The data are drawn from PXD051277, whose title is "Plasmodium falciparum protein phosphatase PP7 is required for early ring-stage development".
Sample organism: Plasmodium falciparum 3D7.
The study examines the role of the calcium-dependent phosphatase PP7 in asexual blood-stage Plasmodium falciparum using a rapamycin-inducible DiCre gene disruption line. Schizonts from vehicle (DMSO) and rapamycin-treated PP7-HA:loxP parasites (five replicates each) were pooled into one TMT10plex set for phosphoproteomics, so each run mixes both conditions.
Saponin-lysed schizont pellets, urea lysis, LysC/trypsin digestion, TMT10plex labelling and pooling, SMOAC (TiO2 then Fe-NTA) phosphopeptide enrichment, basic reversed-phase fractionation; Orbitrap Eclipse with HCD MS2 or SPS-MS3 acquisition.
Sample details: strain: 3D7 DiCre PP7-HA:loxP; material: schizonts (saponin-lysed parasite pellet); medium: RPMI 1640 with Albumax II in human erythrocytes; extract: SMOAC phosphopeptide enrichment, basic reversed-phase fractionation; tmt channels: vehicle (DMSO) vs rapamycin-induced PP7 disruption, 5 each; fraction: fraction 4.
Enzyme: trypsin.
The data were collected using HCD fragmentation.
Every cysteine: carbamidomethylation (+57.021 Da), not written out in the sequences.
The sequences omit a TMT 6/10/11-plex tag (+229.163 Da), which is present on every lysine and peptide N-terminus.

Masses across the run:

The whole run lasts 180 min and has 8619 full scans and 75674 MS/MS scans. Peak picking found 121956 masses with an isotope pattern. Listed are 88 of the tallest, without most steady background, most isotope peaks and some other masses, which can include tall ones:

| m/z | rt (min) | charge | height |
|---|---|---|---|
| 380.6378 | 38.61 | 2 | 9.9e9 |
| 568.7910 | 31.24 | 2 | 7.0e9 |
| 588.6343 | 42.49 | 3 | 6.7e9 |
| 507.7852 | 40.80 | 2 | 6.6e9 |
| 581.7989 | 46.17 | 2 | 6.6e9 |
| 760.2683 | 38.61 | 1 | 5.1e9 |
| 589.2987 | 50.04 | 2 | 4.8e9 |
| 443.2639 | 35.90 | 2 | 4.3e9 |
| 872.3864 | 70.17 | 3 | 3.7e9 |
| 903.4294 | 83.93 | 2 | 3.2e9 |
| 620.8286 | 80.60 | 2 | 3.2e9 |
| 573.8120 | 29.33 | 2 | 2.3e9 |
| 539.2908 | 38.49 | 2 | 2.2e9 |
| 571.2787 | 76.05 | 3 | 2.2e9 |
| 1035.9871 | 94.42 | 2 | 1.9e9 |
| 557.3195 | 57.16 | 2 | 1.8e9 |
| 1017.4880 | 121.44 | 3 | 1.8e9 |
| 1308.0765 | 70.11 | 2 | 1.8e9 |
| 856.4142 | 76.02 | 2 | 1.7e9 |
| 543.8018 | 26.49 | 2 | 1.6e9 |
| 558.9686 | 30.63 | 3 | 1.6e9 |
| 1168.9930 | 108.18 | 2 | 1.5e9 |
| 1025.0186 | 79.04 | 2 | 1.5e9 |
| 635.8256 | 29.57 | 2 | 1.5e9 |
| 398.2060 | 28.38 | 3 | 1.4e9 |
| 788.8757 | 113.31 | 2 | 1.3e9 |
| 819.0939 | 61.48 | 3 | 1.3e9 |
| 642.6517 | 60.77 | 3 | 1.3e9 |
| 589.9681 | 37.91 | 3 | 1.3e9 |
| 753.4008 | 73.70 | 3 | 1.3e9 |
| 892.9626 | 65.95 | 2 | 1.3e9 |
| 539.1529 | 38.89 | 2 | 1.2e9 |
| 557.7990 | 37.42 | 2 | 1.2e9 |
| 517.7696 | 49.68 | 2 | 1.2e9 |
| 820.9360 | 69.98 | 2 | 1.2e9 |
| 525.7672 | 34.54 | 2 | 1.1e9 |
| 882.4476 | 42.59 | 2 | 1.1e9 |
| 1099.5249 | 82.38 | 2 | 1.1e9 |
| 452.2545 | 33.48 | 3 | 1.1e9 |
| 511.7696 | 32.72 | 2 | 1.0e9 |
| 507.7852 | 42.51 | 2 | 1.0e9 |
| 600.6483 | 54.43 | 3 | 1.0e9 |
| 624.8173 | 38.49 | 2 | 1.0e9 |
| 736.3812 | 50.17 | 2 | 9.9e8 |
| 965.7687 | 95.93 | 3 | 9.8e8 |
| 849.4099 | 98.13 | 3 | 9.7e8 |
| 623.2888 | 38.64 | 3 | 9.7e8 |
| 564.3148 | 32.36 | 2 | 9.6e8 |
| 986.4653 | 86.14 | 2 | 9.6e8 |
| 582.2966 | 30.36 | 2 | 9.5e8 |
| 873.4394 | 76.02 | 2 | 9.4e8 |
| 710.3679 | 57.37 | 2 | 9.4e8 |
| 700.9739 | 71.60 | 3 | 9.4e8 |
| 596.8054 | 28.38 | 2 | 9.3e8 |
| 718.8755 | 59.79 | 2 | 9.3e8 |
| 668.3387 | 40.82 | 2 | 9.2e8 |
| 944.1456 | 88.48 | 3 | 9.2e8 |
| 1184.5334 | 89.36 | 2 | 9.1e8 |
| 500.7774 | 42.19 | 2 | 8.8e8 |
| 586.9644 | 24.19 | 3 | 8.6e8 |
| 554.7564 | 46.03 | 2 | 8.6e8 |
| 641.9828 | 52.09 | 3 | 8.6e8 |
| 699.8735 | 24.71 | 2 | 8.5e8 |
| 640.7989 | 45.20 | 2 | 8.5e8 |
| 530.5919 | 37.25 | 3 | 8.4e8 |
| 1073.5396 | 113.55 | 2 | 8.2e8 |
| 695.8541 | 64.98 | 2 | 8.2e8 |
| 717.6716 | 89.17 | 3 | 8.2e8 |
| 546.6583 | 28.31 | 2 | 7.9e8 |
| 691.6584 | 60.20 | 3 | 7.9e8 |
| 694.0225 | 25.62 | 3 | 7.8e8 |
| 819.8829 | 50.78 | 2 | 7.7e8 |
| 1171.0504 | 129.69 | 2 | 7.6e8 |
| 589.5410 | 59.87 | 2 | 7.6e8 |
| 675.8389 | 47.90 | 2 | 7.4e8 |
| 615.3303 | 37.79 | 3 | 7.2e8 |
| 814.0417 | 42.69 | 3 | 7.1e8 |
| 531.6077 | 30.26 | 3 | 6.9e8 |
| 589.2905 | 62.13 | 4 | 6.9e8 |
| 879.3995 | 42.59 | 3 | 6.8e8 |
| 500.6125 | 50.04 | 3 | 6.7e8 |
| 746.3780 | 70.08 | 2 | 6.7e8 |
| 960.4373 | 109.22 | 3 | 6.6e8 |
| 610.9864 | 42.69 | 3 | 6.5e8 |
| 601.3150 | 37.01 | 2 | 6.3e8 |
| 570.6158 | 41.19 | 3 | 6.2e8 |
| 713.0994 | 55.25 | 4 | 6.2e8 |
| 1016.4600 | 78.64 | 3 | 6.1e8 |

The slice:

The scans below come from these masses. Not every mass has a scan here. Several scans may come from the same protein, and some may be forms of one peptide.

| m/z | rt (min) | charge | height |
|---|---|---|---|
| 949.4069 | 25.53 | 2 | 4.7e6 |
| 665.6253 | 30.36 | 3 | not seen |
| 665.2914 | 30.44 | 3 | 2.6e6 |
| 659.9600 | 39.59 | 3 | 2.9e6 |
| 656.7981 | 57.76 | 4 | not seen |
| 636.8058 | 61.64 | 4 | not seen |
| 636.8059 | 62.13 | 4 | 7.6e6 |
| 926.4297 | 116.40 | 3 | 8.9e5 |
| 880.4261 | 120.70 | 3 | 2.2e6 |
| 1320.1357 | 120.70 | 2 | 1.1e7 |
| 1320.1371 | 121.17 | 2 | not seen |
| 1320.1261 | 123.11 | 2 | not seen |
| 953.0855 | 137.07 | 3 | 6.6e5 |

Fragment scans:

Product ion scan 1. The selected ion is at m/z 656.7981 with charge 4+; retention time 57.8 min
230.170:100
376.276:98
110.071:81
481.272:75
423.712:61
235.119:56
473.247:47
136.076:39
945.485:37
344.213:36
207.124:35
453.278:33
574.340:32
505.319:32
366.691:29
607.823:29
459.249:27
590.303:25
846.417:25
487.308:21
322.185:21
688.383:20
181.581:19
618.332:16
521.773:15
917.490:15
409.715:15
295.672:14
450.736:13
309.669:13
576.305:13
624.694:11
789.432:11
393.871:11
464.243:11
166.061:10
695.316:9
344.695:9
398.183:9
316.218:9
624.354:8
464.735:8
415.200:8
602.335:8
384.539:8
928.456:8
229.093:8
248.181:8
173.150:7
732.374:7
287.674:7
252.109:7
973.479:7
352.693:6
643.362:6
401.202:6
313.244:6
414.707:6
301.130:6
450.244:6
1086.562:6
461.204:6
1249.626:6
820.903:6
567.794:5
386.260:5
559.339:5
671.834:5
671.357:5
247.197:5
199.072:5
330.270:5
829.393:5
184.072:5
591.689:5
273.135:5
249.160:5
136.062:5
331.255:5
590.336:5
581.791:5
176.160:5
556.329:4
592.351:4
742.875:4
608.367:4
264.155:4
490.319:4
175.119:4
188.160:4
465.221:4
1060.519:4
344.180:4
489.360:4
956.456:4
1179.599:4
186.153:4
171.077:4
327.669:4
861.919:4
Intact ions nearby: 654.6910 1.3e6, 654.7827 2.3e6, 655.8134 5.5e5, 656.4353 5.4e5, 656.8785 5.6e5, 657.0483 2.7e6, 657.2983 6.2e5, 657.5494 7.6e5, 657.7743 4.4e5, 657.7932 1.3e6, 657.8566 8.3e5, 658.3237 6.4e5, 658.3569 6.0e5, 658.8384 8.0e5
Likeliest peptide: NHHNNVPHYIS[Phospho]DTNS[Phospho]EK (prob. 0.95)
Source protein: Uncharacterized protein (PF3D7_1227600, Q8I5E2)
Marked peaks: 230.170 = whole tag; 376.276 = y1; 110.071 = Imm-H; 481.272 = b2; 423.712 = b5^2+; 235.119 = int. PH; 473.247 = b6^2+; 136.076 = Imm-Y; 945.485 = b6; 344.213 = b1; 207.124 = int. PH-28; 453.278 = a2; 574.340 = y3-98; 505.319 = y2; 366.691 = b4^2+; 590.303 = b8^2+; 846.417 = b5; 487.308 = y2-18; 688.383 = y4-98; 618.332 = b3; 521.773 = b7^2+; 917.490 = a6; 309.669 = b3^2+; 789.432 = y5-98; 393.871 = b8^3+; 464.243 = b2-17; 344.695 = y4-98^2+; 398.183 = int. PHY; 316.218 = a1; 464.735 = b6-17^2+; 415.200 = b5-17^2+; 928.456 = b6-17; 229.093 = int. NN; 732.374 = b4; 287.674 = y3-98^2+; 252.109 = int. HN; 414.707 = b5-18^2+; 301.130 = int. HY; 671.834 = b9^2+; 829.393 = b5-17; 273.135 = int. HY-28; 590.336 = a3; 581.791 = b8-17^2+; 465.221 = int. HNNV; 1179.599 = b8

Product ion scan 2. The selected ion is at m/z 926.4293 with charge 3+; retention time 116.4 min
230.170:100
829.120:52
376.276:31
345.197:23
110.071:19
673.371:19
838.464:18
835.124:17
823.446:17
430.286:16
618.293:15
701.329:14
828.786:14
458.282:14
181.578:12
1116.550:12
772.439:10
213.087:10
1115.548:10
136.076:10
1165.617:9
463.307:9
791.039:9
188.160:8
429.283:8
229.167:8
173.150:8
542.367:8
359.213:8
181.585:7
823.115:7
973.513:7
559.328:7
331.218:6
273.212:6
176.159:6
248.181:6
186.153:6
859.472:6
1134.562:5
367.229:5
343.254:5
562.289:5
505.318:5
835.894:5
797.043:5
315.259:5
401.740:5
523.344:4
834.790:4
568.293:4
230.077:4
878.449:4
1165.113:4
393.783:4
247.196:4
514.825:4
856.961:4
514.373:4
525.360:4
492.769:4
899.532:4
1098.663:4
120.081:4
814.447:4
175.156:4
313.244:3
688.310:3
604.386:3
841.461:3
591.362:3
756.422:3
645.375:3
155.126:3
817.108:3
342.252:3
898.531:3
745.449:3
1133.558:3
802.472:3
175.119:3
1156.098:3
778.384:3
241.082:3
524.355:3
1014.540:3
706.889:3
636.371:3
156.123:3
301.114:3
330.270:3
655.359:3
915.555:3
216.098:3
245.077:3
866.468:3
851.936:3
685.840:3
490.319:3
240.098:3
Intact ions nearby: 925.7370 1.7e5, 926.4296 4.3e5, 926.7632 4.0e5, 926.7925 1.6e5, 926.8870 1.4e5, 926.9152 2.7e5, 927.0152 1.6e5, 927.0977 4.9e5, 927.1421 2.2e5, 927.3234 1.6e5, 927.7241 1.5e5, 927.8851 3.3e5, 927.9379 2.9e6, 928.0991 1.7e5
Likeliest peptide: DITNVSNVS[Phospho]NMS[Phospho]ILS[Phospho]NRSK (prob. 0.90)
Source protein: Uncharacterized protein (PF3D7_1227600, Q8I5E2)
Marked peaks: 230.170 = whole tag; 376.276 = y1; 345.197 = b1; 673.371 = b4; 430.286 = a2; 458.282 = b2; 772.439 = b5; 463.307 = y2; 973.513 = b7; 559.328 = b3; 859.472 = b6; 367.229 = y4^2+; 401.740 = y5-98^2+; 514.825 = y7-98^2+; 841.461 = b6-18; 645.375 = a4; 802.472 = y5-98; 655.359 = b4-18; 915.555 = y6-98

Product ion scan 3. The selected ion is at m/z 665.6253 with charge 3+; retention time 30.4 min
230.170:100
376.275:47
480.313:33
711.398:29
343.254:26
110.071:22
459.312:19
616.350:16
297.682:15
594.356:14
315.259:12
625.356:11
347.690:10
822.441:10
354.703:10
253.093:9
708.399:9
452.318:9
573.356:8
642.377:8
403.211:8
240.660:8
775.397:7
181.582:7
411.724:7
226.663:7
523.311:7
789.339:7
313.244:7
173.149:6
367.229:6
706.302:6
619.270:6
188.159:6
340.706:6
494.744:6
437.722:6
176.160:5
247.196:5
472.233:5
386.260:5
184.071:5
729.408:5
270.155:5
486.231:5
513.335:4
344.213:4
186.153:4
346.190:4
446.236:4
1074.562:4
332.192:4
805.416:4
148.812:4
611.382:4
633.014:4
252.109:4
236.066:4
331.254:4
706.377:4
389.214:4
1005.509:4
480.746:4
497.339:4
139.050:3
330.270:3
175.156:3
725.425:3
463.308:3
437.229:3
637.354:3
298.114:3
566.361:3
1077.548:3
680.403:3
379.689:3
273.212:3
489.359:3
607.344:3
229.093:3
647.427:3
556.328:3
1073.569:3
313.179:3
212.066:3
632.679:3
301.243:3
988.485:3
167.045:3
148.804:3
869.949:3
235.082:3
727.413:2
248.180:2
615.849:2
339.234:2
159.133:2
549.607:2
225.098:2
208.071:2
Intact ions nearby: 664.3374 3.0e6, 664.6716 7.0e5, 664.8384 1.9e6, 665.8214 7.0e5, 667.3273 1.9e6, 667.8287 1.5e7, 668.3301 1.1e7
Likeliest peptide: LHNNNS[Phospho]NSS[Phospho]NM[Oxidation]K isolated at M+1 (prob. 0.60); else LHNNNS[Phospho]NS[Phospho]SNM[Oxidation]K isolated at M+1 (prob. 0.30); else LHNNNSNS[Phospho]S[Phospho]NM[Oxidation]K isolated at M+1 (prob. 0.05)
Source protein: Uncharacterized protein (PF3D7_1227600, Q8I5E2)
Marked peaks, taking the likeliest candidate: 230.170 = whole tag; 376.275 = y1; 480.313 = b2; 343.254 = b1; 110.071 = Imm-H; 459.312 = y2-64; 297.682 = b3^2+; 594.356 = b3; 315.259 = a1; 822.441 = b5; 354.703 = b4^2+; 708.399 = b4; 452.318 = a2; 573.356 = y3-64; 403.211 = b5-17^2+; 240.660 = b2^2+; 411.724 = b5^2+; 523.311 = y2; 346.190 = b4-17^2+; 446.236 = b6-98^2+; 805.416 = b5-17; 706.377 = y4-98; 1005.509 = b7-98; 637.354 = y3; 566.361 = a3; 680.403 = a4

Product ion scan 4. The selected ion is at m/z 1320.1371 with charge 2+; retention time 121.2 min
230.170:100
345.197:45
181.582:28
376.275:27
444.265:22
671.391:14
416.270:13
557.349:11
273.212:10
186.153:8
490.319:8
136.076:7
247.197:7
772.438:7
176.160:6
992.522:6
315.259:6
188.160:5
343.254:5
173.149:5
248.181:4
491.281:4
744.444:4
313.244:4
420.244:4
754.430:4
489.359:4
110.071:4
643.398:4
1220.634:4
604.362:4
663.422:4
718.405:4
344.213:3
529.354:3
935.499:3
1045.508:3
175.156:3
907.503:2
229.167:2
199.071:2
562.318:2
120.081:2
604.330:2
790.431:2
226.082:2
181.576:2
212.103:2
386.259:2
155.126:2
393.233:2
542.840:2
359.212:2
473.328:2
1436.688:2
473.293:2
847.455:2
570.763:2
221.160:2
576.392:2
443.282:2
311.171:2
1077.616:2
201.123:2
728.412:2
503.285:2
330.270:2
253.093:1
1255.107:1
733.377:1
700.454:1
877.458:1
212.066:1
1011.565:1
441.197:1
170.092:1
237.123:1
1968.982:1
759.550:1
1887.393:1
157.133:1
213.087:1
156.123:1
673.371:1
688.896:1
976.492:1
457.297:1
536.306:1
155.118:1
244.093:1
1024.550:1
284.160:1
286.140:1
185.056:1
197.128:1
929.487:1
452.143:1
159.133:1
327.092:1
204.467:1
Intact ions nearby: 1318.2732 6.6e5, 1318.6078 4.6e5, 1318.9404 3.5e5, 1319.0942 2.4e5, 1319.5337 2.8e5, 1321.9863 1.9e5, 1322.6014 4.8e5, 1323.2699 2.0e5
Likeliest peptide: DVLNTYGIDYLS[Phospho]EENNNK (prob. 0.95); else DVLNTYGIDY[Phospho]LSEENNNK (prob. 0.05)
Source protein: Uncharacterized protein (PF3D7_1227600, Q8I5E2)
Marked peaks, taking the likeliest candidate: 230.170 = whole tag; 345.197 = b1; 376.275 = y1; 444.265 = b2; 671.391 = b4; 416.270 = a2; 557.349 = b3; 490.319 = y2; 136.076 = Imm-Y; 772.438 = b5; 992.522 = b7; 744.444 = a5; 754.430 = b5-18; 643.398 = a4; 1220.634 = b9; 604.362 = y3; 718.405 = y4; 529.354 = a3; 935.499 = b6; 1045.508 = y7-98; 907.503 = a6; 1436.688 = y10-98; 473.293 = y2-17; 847.455 = y5; 976.492 = y6; 286.140 = int. GID

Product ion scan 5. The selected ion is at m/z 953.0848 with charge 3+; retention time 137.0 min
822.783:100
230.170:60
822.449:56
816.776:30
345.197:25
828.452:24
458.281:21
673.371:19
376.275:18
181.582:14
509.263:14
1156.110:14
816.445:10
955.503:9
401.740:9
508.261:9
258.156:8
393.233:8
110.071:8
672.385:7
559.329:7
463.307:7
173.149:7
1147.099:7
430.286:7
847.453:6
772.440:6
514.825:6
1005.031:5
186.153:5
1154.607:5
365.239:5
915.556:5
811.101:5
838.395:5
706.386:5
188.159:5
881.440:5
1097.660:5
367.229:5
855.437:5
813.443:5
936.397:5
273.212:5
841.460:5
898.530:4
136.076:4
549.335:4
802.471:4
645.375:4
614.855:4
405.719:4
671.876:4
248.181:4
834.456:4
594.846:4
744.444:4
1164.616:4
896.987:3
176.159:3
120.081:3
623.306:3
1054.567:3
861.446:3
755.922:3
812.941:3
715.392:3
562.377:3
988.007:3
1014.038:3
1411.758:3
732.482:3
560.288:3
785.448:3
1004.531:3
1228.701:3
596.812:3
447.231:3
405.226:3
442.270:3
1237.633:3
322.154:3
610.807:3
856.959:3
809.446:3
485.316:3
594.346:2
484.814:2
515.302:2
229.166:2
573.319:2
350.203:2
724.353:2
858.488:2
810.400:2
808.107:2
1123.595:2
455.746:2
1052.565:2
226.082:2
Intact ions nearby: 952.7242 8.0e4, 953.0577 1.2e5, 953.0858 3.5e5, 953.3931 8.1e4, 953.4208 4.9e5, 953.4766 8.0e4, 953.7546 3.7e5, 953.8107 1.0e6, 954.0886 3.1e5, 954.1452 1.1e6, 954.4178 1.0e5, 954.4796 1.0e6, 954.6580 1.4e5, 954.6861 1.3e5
Compared with scan 2, the neutral mass is about 79.97 Da heavier. Recurring here: that scan's b1, b2, b3, b4, b5, y1, y2 and y4^2+.
Likeliest peptide: DITNVS[Phospho]NVS[Phospho]NMS[Phospho]ILS[Phospho]NRSK (prob. 0.95)
Source protein: Uncharacterized protein (PF3D7_1227600, Q8I5E2)
Marked peaks: 230.170 = whole tag; 345.197 = b1; 458.281 = b2; 673.371 = b4; 376.275 = y1; 955.503 = b7-98; 401.740 = y5-98^2+; 559.329 = b3; 463.307 = y2; 430.286 = a2; 772.440 = b5; 514.825 = y7-98^2+; 915.556 = y6-98; 367.229 = y4^2+; 841.460 = b6-98; 802.471 = y5-98; 645.375 = a4; 744.444 = a5; 1054.567 = b8-98

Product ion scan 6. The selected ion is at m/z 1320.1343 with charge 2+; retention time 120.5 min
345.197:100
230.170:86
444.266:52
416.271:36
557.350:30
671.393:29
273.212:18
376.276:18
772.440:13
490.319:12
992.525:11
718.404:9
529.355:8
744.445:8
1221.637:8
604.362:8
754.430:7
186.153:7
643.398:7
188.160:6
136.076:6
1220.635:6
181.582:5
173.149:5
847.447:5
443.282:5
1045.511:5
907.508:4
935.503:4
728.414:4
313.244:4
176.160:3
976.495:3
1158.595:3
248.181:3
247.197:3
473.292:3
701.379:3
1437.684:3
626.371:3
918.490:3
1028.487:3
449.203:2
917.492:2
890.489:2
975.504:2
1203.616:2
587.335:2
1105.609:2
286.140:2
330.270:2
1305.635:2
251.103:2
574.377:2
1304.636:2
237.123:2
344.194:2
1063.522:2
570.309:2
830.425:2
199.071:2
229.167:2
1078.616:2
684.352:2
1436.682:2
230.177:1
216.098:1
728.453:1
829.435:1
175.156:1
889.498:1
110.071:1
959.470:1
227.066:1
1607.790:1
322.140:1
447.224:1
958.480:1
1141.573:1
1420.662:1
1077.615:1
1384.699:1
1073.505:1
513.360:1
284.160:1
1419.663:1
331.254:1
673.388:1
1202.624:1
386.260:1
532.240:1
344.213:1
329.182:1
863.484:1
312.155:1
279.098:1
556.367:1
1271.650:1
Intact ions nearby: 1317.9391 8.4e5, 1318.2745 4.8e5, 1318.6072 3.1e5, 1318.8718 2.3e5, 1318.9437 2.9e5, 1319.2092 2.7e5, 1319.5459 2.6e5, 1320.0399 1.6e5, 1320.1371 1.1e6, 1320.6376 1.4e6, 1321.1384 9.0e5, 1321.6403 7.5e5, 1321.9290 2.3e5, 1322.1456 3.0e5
Same precursor as scan 4. The peaks in common include that scan's b7, b9, y1, y2, y3, y4, y5 and y6.
Likeliest peptide: DVLNTYGIDYLS[Phospho]EENNNK (prob. 0.85); else DVLNTYGIDY[Phospho]LSEENNNK (prob. 0.15)
Source protein: Uncharacterized protein (PF3D7_1227600, Q8I5E2)
Marked peaks, taking the likeliest candidate: 345.197 = b1; 230.170 = whole tag; 444.266 = b2; 416.271 = a2; 557.350 = b3; 671.393 = b4; 376.276 = y1; 772.440 = b5; 490.319 = y2; 992.525 = b7; 718.404 = y4; 529.355 = a3; 744.445 = a5; 1221.637 = b9 13C; 604.362 = y3; 754.430 = b5-18; 643.398 = a4; 136.076 = Imm-Y; 1220.635 = b9; 847.447 = y5; 1045.511 = y7-98; 907.508 = a6; 935.503 = b6; 976.495 = y6; 1158.595 = y8-98; 473.292 = y2-17; 701.379 = y4-17; 918.490 = b6-18 13C; 449.203 = int. YGID; 917.492 = b6-18; 975.504 = b7-17; 1203.616 = b9-17; 587.335 = y3-17; 1105.609 = b8; 286.140 = int. GID; 251.103 = int. DY-28; 830.425 = y5-17; 1078.616 = a8 13C; 1436.682 = y10-98; 216.098 = int. NT; 829.435 = y5-18; 959.470 = y6-17; 322.140 = int. TYG; 958.480 = y6-18; 1077.615 = a8; 1202.624 = b9-18; 329.182 = int. LNT; 279.098 = int. DY

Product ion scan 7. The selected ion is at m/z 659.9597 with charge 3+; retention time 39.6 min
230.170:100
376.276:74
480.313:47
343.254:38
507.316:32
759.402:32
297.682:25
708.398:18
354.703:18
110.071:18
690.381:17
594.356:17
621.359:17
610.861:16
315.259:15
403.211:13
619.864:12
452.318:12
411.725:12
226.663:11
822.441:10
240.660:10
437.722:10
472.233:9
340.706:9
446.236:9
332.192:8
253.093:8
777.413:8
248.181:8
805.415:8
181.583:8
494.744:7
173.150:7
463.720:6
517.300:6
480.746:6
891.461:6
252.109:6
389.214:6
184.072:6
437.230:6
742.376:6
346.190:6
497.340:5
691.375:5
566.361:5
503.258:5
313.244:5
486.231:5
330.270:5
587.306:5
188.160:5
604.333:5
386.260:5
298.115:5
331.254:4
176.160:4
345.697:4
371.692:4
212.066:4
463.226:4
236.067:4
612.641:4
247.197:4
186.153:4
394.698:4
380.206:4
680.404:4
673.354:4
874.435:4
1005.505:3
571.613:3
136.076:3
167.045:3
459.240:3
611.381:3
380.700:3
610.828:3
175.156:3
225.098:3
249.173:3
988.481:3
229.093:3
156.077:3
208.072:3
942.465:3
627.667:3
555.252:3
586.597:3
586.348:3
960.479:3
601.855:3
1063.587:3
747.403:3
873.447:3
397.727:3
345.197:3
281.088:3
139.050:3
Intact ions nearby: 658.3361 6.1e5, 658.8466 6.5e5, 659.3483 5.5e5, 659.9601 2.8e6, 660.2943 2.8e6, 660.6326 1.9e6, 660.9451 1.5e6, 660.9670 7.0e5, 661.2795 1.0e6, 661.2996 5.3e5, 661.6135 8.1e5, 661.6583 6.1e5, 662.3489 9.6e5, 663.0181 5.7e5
Likeliest peptide: LHNNNS[Phospho]NSS[Phospho]NMK (prob. 0.99)
Source protein: Uncharacterized protein (PF3D7_1227600, Q8I5E2)
Marked peaks: 230.170 = whole tag; 376.276 = y1; 480.313 = b2; 343.254 = b1; 507.316 = y2; 297.682 = b3^2+; 708.398 = b4; 354.703 = b4^2+; 110.071 = Imm-H; 594.356 = b3; 621.359 = y3; 315.259 = a1; 403.211 = b5-17^2+; 452.318 = a2; 411.725 = b5^2+; 822.441 = b5; 240.660 = b2^2+; 446.236 = b6-98^2+; 777.413 = y5-98; 805.415 = b5-17; 891.461 = b6-98; 252.109 = int. HN; 389.214 = y5-98^2+; 346.190 = b4-17^2+; 691.375 = b4-17; 566.361 = a3; 503.258 = b7-98^2+; 604.333 = y3-17; 345.697 = b4-18^2+; 680.404 = a4; 1005.505 = b7-98; 229.093 = int. NN

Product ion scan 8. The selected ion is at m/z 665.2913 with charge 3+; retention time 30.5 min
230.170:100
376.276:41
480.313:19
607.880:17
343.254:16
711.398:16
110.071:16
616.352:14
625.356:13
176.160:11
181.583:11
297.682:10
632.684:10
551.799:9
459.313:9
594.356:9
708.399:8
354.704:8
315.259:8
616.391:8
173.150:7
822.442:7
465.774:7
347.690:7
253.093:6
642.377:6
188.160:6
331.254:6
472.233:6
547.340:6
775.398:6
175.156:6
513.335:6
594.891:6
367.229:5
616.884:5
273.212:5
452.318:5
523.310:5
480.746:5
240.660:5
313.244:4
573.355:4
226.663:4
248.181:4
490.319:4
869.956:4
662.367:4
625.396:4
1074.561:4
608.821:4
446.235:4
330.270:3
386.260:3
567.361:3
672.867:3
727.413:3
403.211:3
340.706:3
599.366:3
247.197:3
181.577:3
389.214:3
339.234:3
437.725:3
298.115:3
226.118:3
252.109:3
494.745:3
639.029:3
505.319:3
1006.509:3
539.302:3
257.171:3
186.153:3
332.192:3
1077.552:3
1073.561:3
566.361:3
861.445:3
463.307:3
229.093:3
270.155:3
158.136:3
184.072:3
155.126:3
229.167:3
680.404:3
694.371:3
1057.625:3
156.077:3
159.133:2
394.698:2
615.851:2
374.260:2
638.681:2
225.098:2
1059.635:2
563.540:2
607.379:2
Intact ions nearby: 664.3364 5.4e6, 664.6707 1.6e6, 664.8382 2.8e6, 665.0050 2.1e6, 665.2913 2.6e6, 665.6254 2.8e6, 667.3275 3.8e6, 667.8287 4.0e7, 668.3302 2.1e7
Likeliest peptide: LHNNNS[Phospho]NSS[Phospho]NM[Oxidation]K (prob. 0.45); else LHNNNS[Phospho]NS[Phospho]SNM[Oxidation]K (prob. 0.45); else LHNNNSNS[Phospho]S[Phospho]NM[Oxidation]K (prob. 0.05)
Source protein: Uncharacterized protein (PF3D7_1227600, Q8I5E2)
Marked peaks, taking the likeliest candidate: 230.170 = whole tag; 376.276 = y1; 480.313 = b2; 343.254 = b1; 110.071 = Imm-H; 297.682 = b3^2+; 459.313 = y2-64; 594.356 = b3; 708.399 = b4; 354.704 = b4^2+; 315.259 = a1; 822.442 = b5; 452.318 = a2; 523.310 = y2; 240.660 = b2^2+; 573.355 = y3-64; 446.235 = b6-98^2+; 403.211 = b5-17^2+; 566.361 = a3; 680.404 = a4

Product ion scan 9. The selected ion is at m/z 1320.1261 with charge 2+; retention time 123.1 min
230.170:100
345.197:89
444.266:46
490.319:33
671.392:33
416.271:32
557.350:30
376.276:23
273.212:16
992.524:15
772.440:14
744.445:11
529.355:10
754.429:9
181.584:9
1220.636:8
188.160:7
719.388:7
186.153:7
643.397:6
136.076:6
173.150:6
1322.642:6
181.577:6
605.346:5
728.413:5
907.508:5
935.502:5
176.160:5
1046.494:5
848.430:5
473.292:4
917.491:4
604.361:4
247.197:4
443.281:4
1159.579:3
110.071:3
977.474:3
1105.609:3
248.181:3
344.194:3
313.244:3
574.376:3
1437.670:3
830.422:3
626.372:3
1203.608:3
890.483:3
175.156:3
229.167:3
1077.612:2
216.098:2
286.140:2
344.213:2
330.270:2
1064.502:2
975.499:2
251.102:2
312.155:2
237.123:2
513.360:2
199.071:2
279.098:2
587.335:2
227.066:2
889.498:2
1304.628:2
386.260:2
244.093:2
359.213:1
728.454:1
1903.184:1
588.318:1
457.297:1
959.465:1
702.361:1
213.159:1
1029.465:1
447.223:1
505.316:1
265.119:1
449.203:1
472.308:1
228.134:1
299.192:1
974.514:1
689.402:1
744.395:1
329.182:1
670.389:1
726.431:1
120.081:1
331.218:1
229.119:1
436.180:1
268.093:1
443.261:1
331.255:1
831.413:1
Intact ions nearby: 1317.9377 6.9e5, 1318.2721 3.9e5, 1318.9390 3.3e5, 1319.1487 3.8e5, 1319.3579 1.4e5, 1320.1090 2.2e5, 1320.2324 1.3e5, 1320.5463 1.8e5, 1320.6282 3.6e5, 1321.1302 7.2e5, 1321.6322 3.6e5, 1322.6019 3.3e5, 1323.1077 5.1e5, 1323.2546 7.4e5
Same precursor as scan 6, but 3 min later. A modification may sit on another residue here, which would move the fragments between the two sites. Recurring here: scan 6's b5, b6, b7, b8, b9, y1, y2 and y3.
Likeliest peptide: DVLNTYGIDY[Phospho]LSEENNNK (prob. 0.85); else DVLNTYGIDYLS[Phospho]EENNNK (prob. 0.05)
Source protein: Uncharacterized protein (PF3D7_1227600, Q8I5E2)
Marked peaks, taking the likeliest candidate: 230.170 = whole tag; 345.197 = b1; 444.266 = b2; 490.319 = y2; 671.392 = b4; 416.271 = a2; 557.350 = b3; 376.276 = y1; 992.524 = b7; 772.440 = b5; 744.445 = a5; 529.355 = a3; 754.429 = b5-18; 1220.636 = b9; 643.397 = a4; 136.076 = Imm-Y; 907.508 = a6; 935.502 = b6; 1046.494 = y7-17; 473.292 = y2-17; 917.491 = b6-18; 604.361 = y3; 1159.579 = y8-17; 1105.609 = b8; 830.422 = y5-17; 1203.608 = b9-17; 1077.612 = a8; 216.098 = int. NT; 286.140 = int. GID; 975.499 = b7-17; 237.123 = int. TY-28; 587.335 = y3-17; 244.093 = int. EN; 959.465 = y6-17; 213.159 = int. VL; 265.119 = int. TY; 449.203 = int. YGID; 472.308 = y2-18; 228.134 = int. LN; 974.514 = b7-18; 329.182 = int. LNT; 229.119 = int. ID; 436.180 = int. NTYG

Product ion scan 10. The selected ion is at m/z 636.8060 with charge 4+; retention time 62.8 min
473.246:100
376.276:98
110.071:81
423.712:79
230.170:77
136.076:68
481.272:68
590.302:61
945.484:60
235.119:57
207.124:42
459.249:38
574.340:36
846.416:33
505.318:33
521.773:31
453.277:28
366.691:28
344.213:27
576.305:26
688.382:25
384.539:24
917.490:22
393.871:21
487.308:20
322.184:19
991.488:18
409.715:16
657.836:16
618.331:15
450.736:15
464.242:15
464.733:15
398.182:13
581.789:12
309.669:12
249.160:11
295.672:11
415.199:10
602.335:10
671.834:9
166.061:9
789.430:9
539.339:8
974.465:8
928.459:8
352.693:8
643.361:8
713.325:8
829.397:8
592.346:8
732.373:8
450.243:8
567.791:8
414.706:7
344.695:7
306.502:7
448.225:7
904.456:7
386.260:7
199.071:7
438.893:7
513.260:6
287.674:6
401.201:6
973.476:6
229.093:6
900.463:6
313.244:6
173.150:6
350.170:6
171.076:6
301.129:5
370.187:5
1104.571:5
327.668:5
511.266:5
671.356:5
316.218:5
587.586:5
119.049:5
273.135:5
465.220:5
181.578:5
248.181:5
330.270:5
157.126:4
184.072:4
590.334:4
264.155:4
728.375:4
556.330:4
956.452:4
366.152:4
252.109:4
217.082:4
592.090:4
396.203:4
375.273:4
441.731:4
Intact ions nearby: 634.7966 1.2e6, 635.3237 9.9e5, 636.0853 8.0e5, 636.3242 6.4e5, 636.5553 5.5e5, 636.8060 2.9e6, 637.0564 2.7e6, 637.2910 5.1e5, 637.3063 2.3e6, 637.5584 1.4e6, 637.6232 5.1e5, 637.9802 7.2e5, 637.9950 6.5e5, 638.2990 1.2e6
Compared with scan 1, this peptide measures about 79.97 Da lighter. The peaks in common include that scan's b6, b6^2+, b7^2+, b8^2+, b8^3+, b9^2+, y1 and y2.
Likeliest peptide: NHHNNVPHYISDTNS[Phospho]EK (prob. 0.99)
Source protein: Uncharacterized protein (PF3D7_1227600, Q8I5E2)
Marked peaks: 473.246 = b6^2+; 376.276 = y1; 110.071 = Imm-H; 423.712 = b5^2+; 230.170 = whole tag; 136.076 = Imm-Y; 481.272 = b2; 590.302 = b8^2+; 945.484 = b6; 235.119 = int. PH; 207.124 = int. PH-28; 574.340 = y3-98; 846.416 = b5; 505.318 = y2; 521.773 = b7^2+; 453.277 = a2; 366.691 = b4^2+; 344.213 = b1; 688.382 = y4-98; 917.490 = a6; 393.871 = b8^3+; 487.308 = y2-18; 991.488 = y7-98; 618.331 = b3; 464.242 = b2-17; 464.733 = b6-17^2+; 398.182 = int. PHY; 581.789 = b8-17^2+; 309.669 = b3^2+; 415.199 = b5-17^2+; 671.834 = b9^2+; 789.430 = y5-98; 928.459 = b6-17; 713.325 = int. PHYISD; 732.373 = b4; 414.706 = b5-18^2+; 344.695 = y4-98^2+; 448.225 = b9^3+; 904.456 = y6-98; 199.071 = int. DT-18; 513.260 = b7-17^2+; 287.674 = y3-98^2+; 229.093 = int. NN; 301.129 = int. HY; 1104.571 = y8-98; 511.266 = int. PHYI; 316.218 = a1; 273.135 = int. HY-28; 465.220 = int. HNNV; 590.334 = a3; 728.375 = b10^2+; 366.152 = int. HNN; 252.109 = int. HN; 217.082 = int. DT

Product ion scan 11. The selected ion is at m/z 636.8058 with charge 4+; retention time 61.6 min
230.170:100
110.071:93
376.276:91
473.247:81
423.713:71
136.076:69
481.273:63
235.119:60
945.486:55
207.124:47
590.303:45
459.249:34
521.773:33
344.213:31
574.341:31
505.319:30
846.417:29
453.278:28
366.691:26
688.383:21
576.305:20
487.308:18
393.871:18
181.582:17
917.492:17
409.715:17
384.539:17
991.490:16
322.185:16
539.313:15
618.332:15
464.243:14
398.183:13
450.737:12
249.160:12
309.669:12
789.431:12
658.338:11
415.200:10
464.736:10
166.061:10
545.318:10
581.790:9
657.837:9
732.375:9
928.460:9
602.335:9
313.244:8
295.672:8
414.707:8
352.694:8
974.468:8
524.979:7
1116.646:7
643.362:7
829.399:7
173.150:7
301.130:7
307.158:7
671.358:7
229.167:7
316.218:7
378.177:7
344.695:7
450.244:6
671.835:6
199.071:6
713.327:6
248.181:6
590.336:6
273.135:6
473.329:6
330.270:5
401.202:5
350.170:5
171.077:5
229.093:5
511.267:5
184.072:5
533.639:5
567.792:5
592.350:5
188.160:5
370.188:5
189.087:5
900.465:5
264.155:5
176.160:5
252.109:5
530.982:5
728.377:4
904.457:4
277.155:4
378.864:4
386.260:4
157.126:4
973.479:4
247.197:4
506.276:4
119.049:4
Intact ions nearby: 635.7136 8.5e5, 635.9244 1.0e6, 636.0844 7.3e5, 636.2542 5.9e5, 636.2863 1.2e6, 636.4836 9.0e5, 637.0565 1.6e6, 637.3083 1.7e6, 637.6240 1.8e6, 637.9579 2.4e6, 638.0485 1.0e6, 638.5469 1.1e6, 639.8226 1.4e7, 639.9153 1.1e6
Same precursor as scan 10. Recurring here: that scan's b6^2+, b7^2+, b8^2+, b8^3+, b9^2+, b10^2+, y1 and y2.
Likeliest peptide: NHHNNVPHYISDTNS[Phospho]EK (prob. 0.95); else NHHNNVPHYISDT[Phospho]NSEK (prob. 0.05)
Source protein: Uncharacterized protein (PF3D7_1227600, Q8I5E2)
Marked peaks, taking the likeliest candidate: 230.170 = whole tag; 110.071 = Imm-H; 376.276 = y1; 473.247 = b6^2+; 423.713 = b5^2+; 136.076 = Imm-Y; 481.273 = b2; 235.119 = int. PH; 945.486 = b6; 207.124 = int. PH-28; 590.303 = b8^2+; 521.773 = b7^2+; 344.213 = b1; 574.341 = y3-98; 505.319 = y2; 846.417 = b5; 453.278 = a2; 366.691 = b4^2+; 688.383 = y4-98; 487.308 = y2-18; 393.871 = b8^3+; 917.492 = a6; 991.490 = y7-98; 618.332 = b3; 464.243 = b2-17; 398.183 = int. PHY; 249.160 = int. YI-28; 309.669 = b3^2+; 789.431 = y5-98; 415.200 = b5-17^2+; 464.736 = b6-17^2+; 581.790 = b8-17^2+; 732.375 = b4; 928.460 = b6-17; 414.707 = b5-18^2+; 829.399 = b12^2+; 301.130 = int. HY; 316.218 = a1; 344.695 = y4-98^2+; 671.835 = b9^2+; 713.327 = int. PHYISD; 590.336 = a3; 273.135 = int. HY-28; 229.093 = int. NN; 511.267 = int. PHYI; 252.109 = int. HN; 728.377 = b10^2+; 904.457 = y6-98; 277.155 = int. YI

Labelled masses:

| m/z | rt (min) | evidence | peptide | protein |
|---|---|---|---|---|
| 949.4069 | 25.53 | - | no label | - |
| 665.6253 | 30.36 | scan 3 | LHNNNS[Phospho]NSS[Phospho]NM[Oxidation]K isolated at M+1 (site uncertain) | Uncharacterized protein (Q8I5E2) |
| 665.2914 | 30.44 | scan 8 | LHNNNS[Phospho]NSS[Phospho]NM[Oxidation]K (site uncertain) | Uncharacterized protein (Q8I5E2) |
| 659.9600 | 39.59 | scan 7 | LHNNNS[Phospho]NSS[Phospho]NMK | Uncharacterized protein (Q8I5E2) |
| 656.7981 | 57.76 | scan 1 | NHHNNVPHYIS[Phospho]DTNS[Phospho]EK | Uncharacterized protein (Q8I5E2) |
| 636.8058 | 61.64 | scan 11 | NHHNNVPHYISDTNS[Phospho]EK (site uncertain) | Uncharacterized protein (Q8I5E2) |
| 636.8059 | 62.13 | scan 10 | NHHNNVPHYISDTNS[Phospho]EK | Uncharacterized protein (Q8I5E2) |
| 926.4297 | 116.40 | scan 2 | DITNVSNVS[Phospho]NMS[Phospho]ILS[Phospho]NRSK | Uncharacterized protein (Q8I5E2) |
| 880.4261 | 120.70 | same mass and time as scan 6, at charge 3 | DVLNTYGIDYLS[Phospho]EENNNK (site uncertain) | Uncharacterized protein (Q8I5E2) |
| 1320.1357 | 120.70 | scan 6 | DVLNTYGIDYLS[Phospho]EENNNK (site uncertain) | Uncharacterized protein (Q8I5E2) |
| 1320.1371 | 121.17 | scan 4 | DVLNTYGIDYLS[Phospho]EENNNK (site uncertain) | Uncharacterized protein (Q8I5E2) |
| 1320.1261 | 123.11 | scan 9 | DVLNTYGIDY[Phospho]LSEENNNK (site uncertain) | Uncharacterized protein (Q8I5E2) |
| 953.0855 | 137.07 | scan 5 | DITNVS[Phospho]NVS[Phospho]NMS[Phospho]ILS[Phospho]NRSK | Uncharacterized protein (Q8I5E2) |

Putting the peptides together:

- Scans 1, 2, 3, 4, 5, 6, 7, 8, 9, 10 and 11: 4 peptides of Uncharacterized protein (PF3D7_1227600, Q8I5E2). These scans cover residues 199-210, 589-605, 618-635 and 657-675 of its 1115 residues.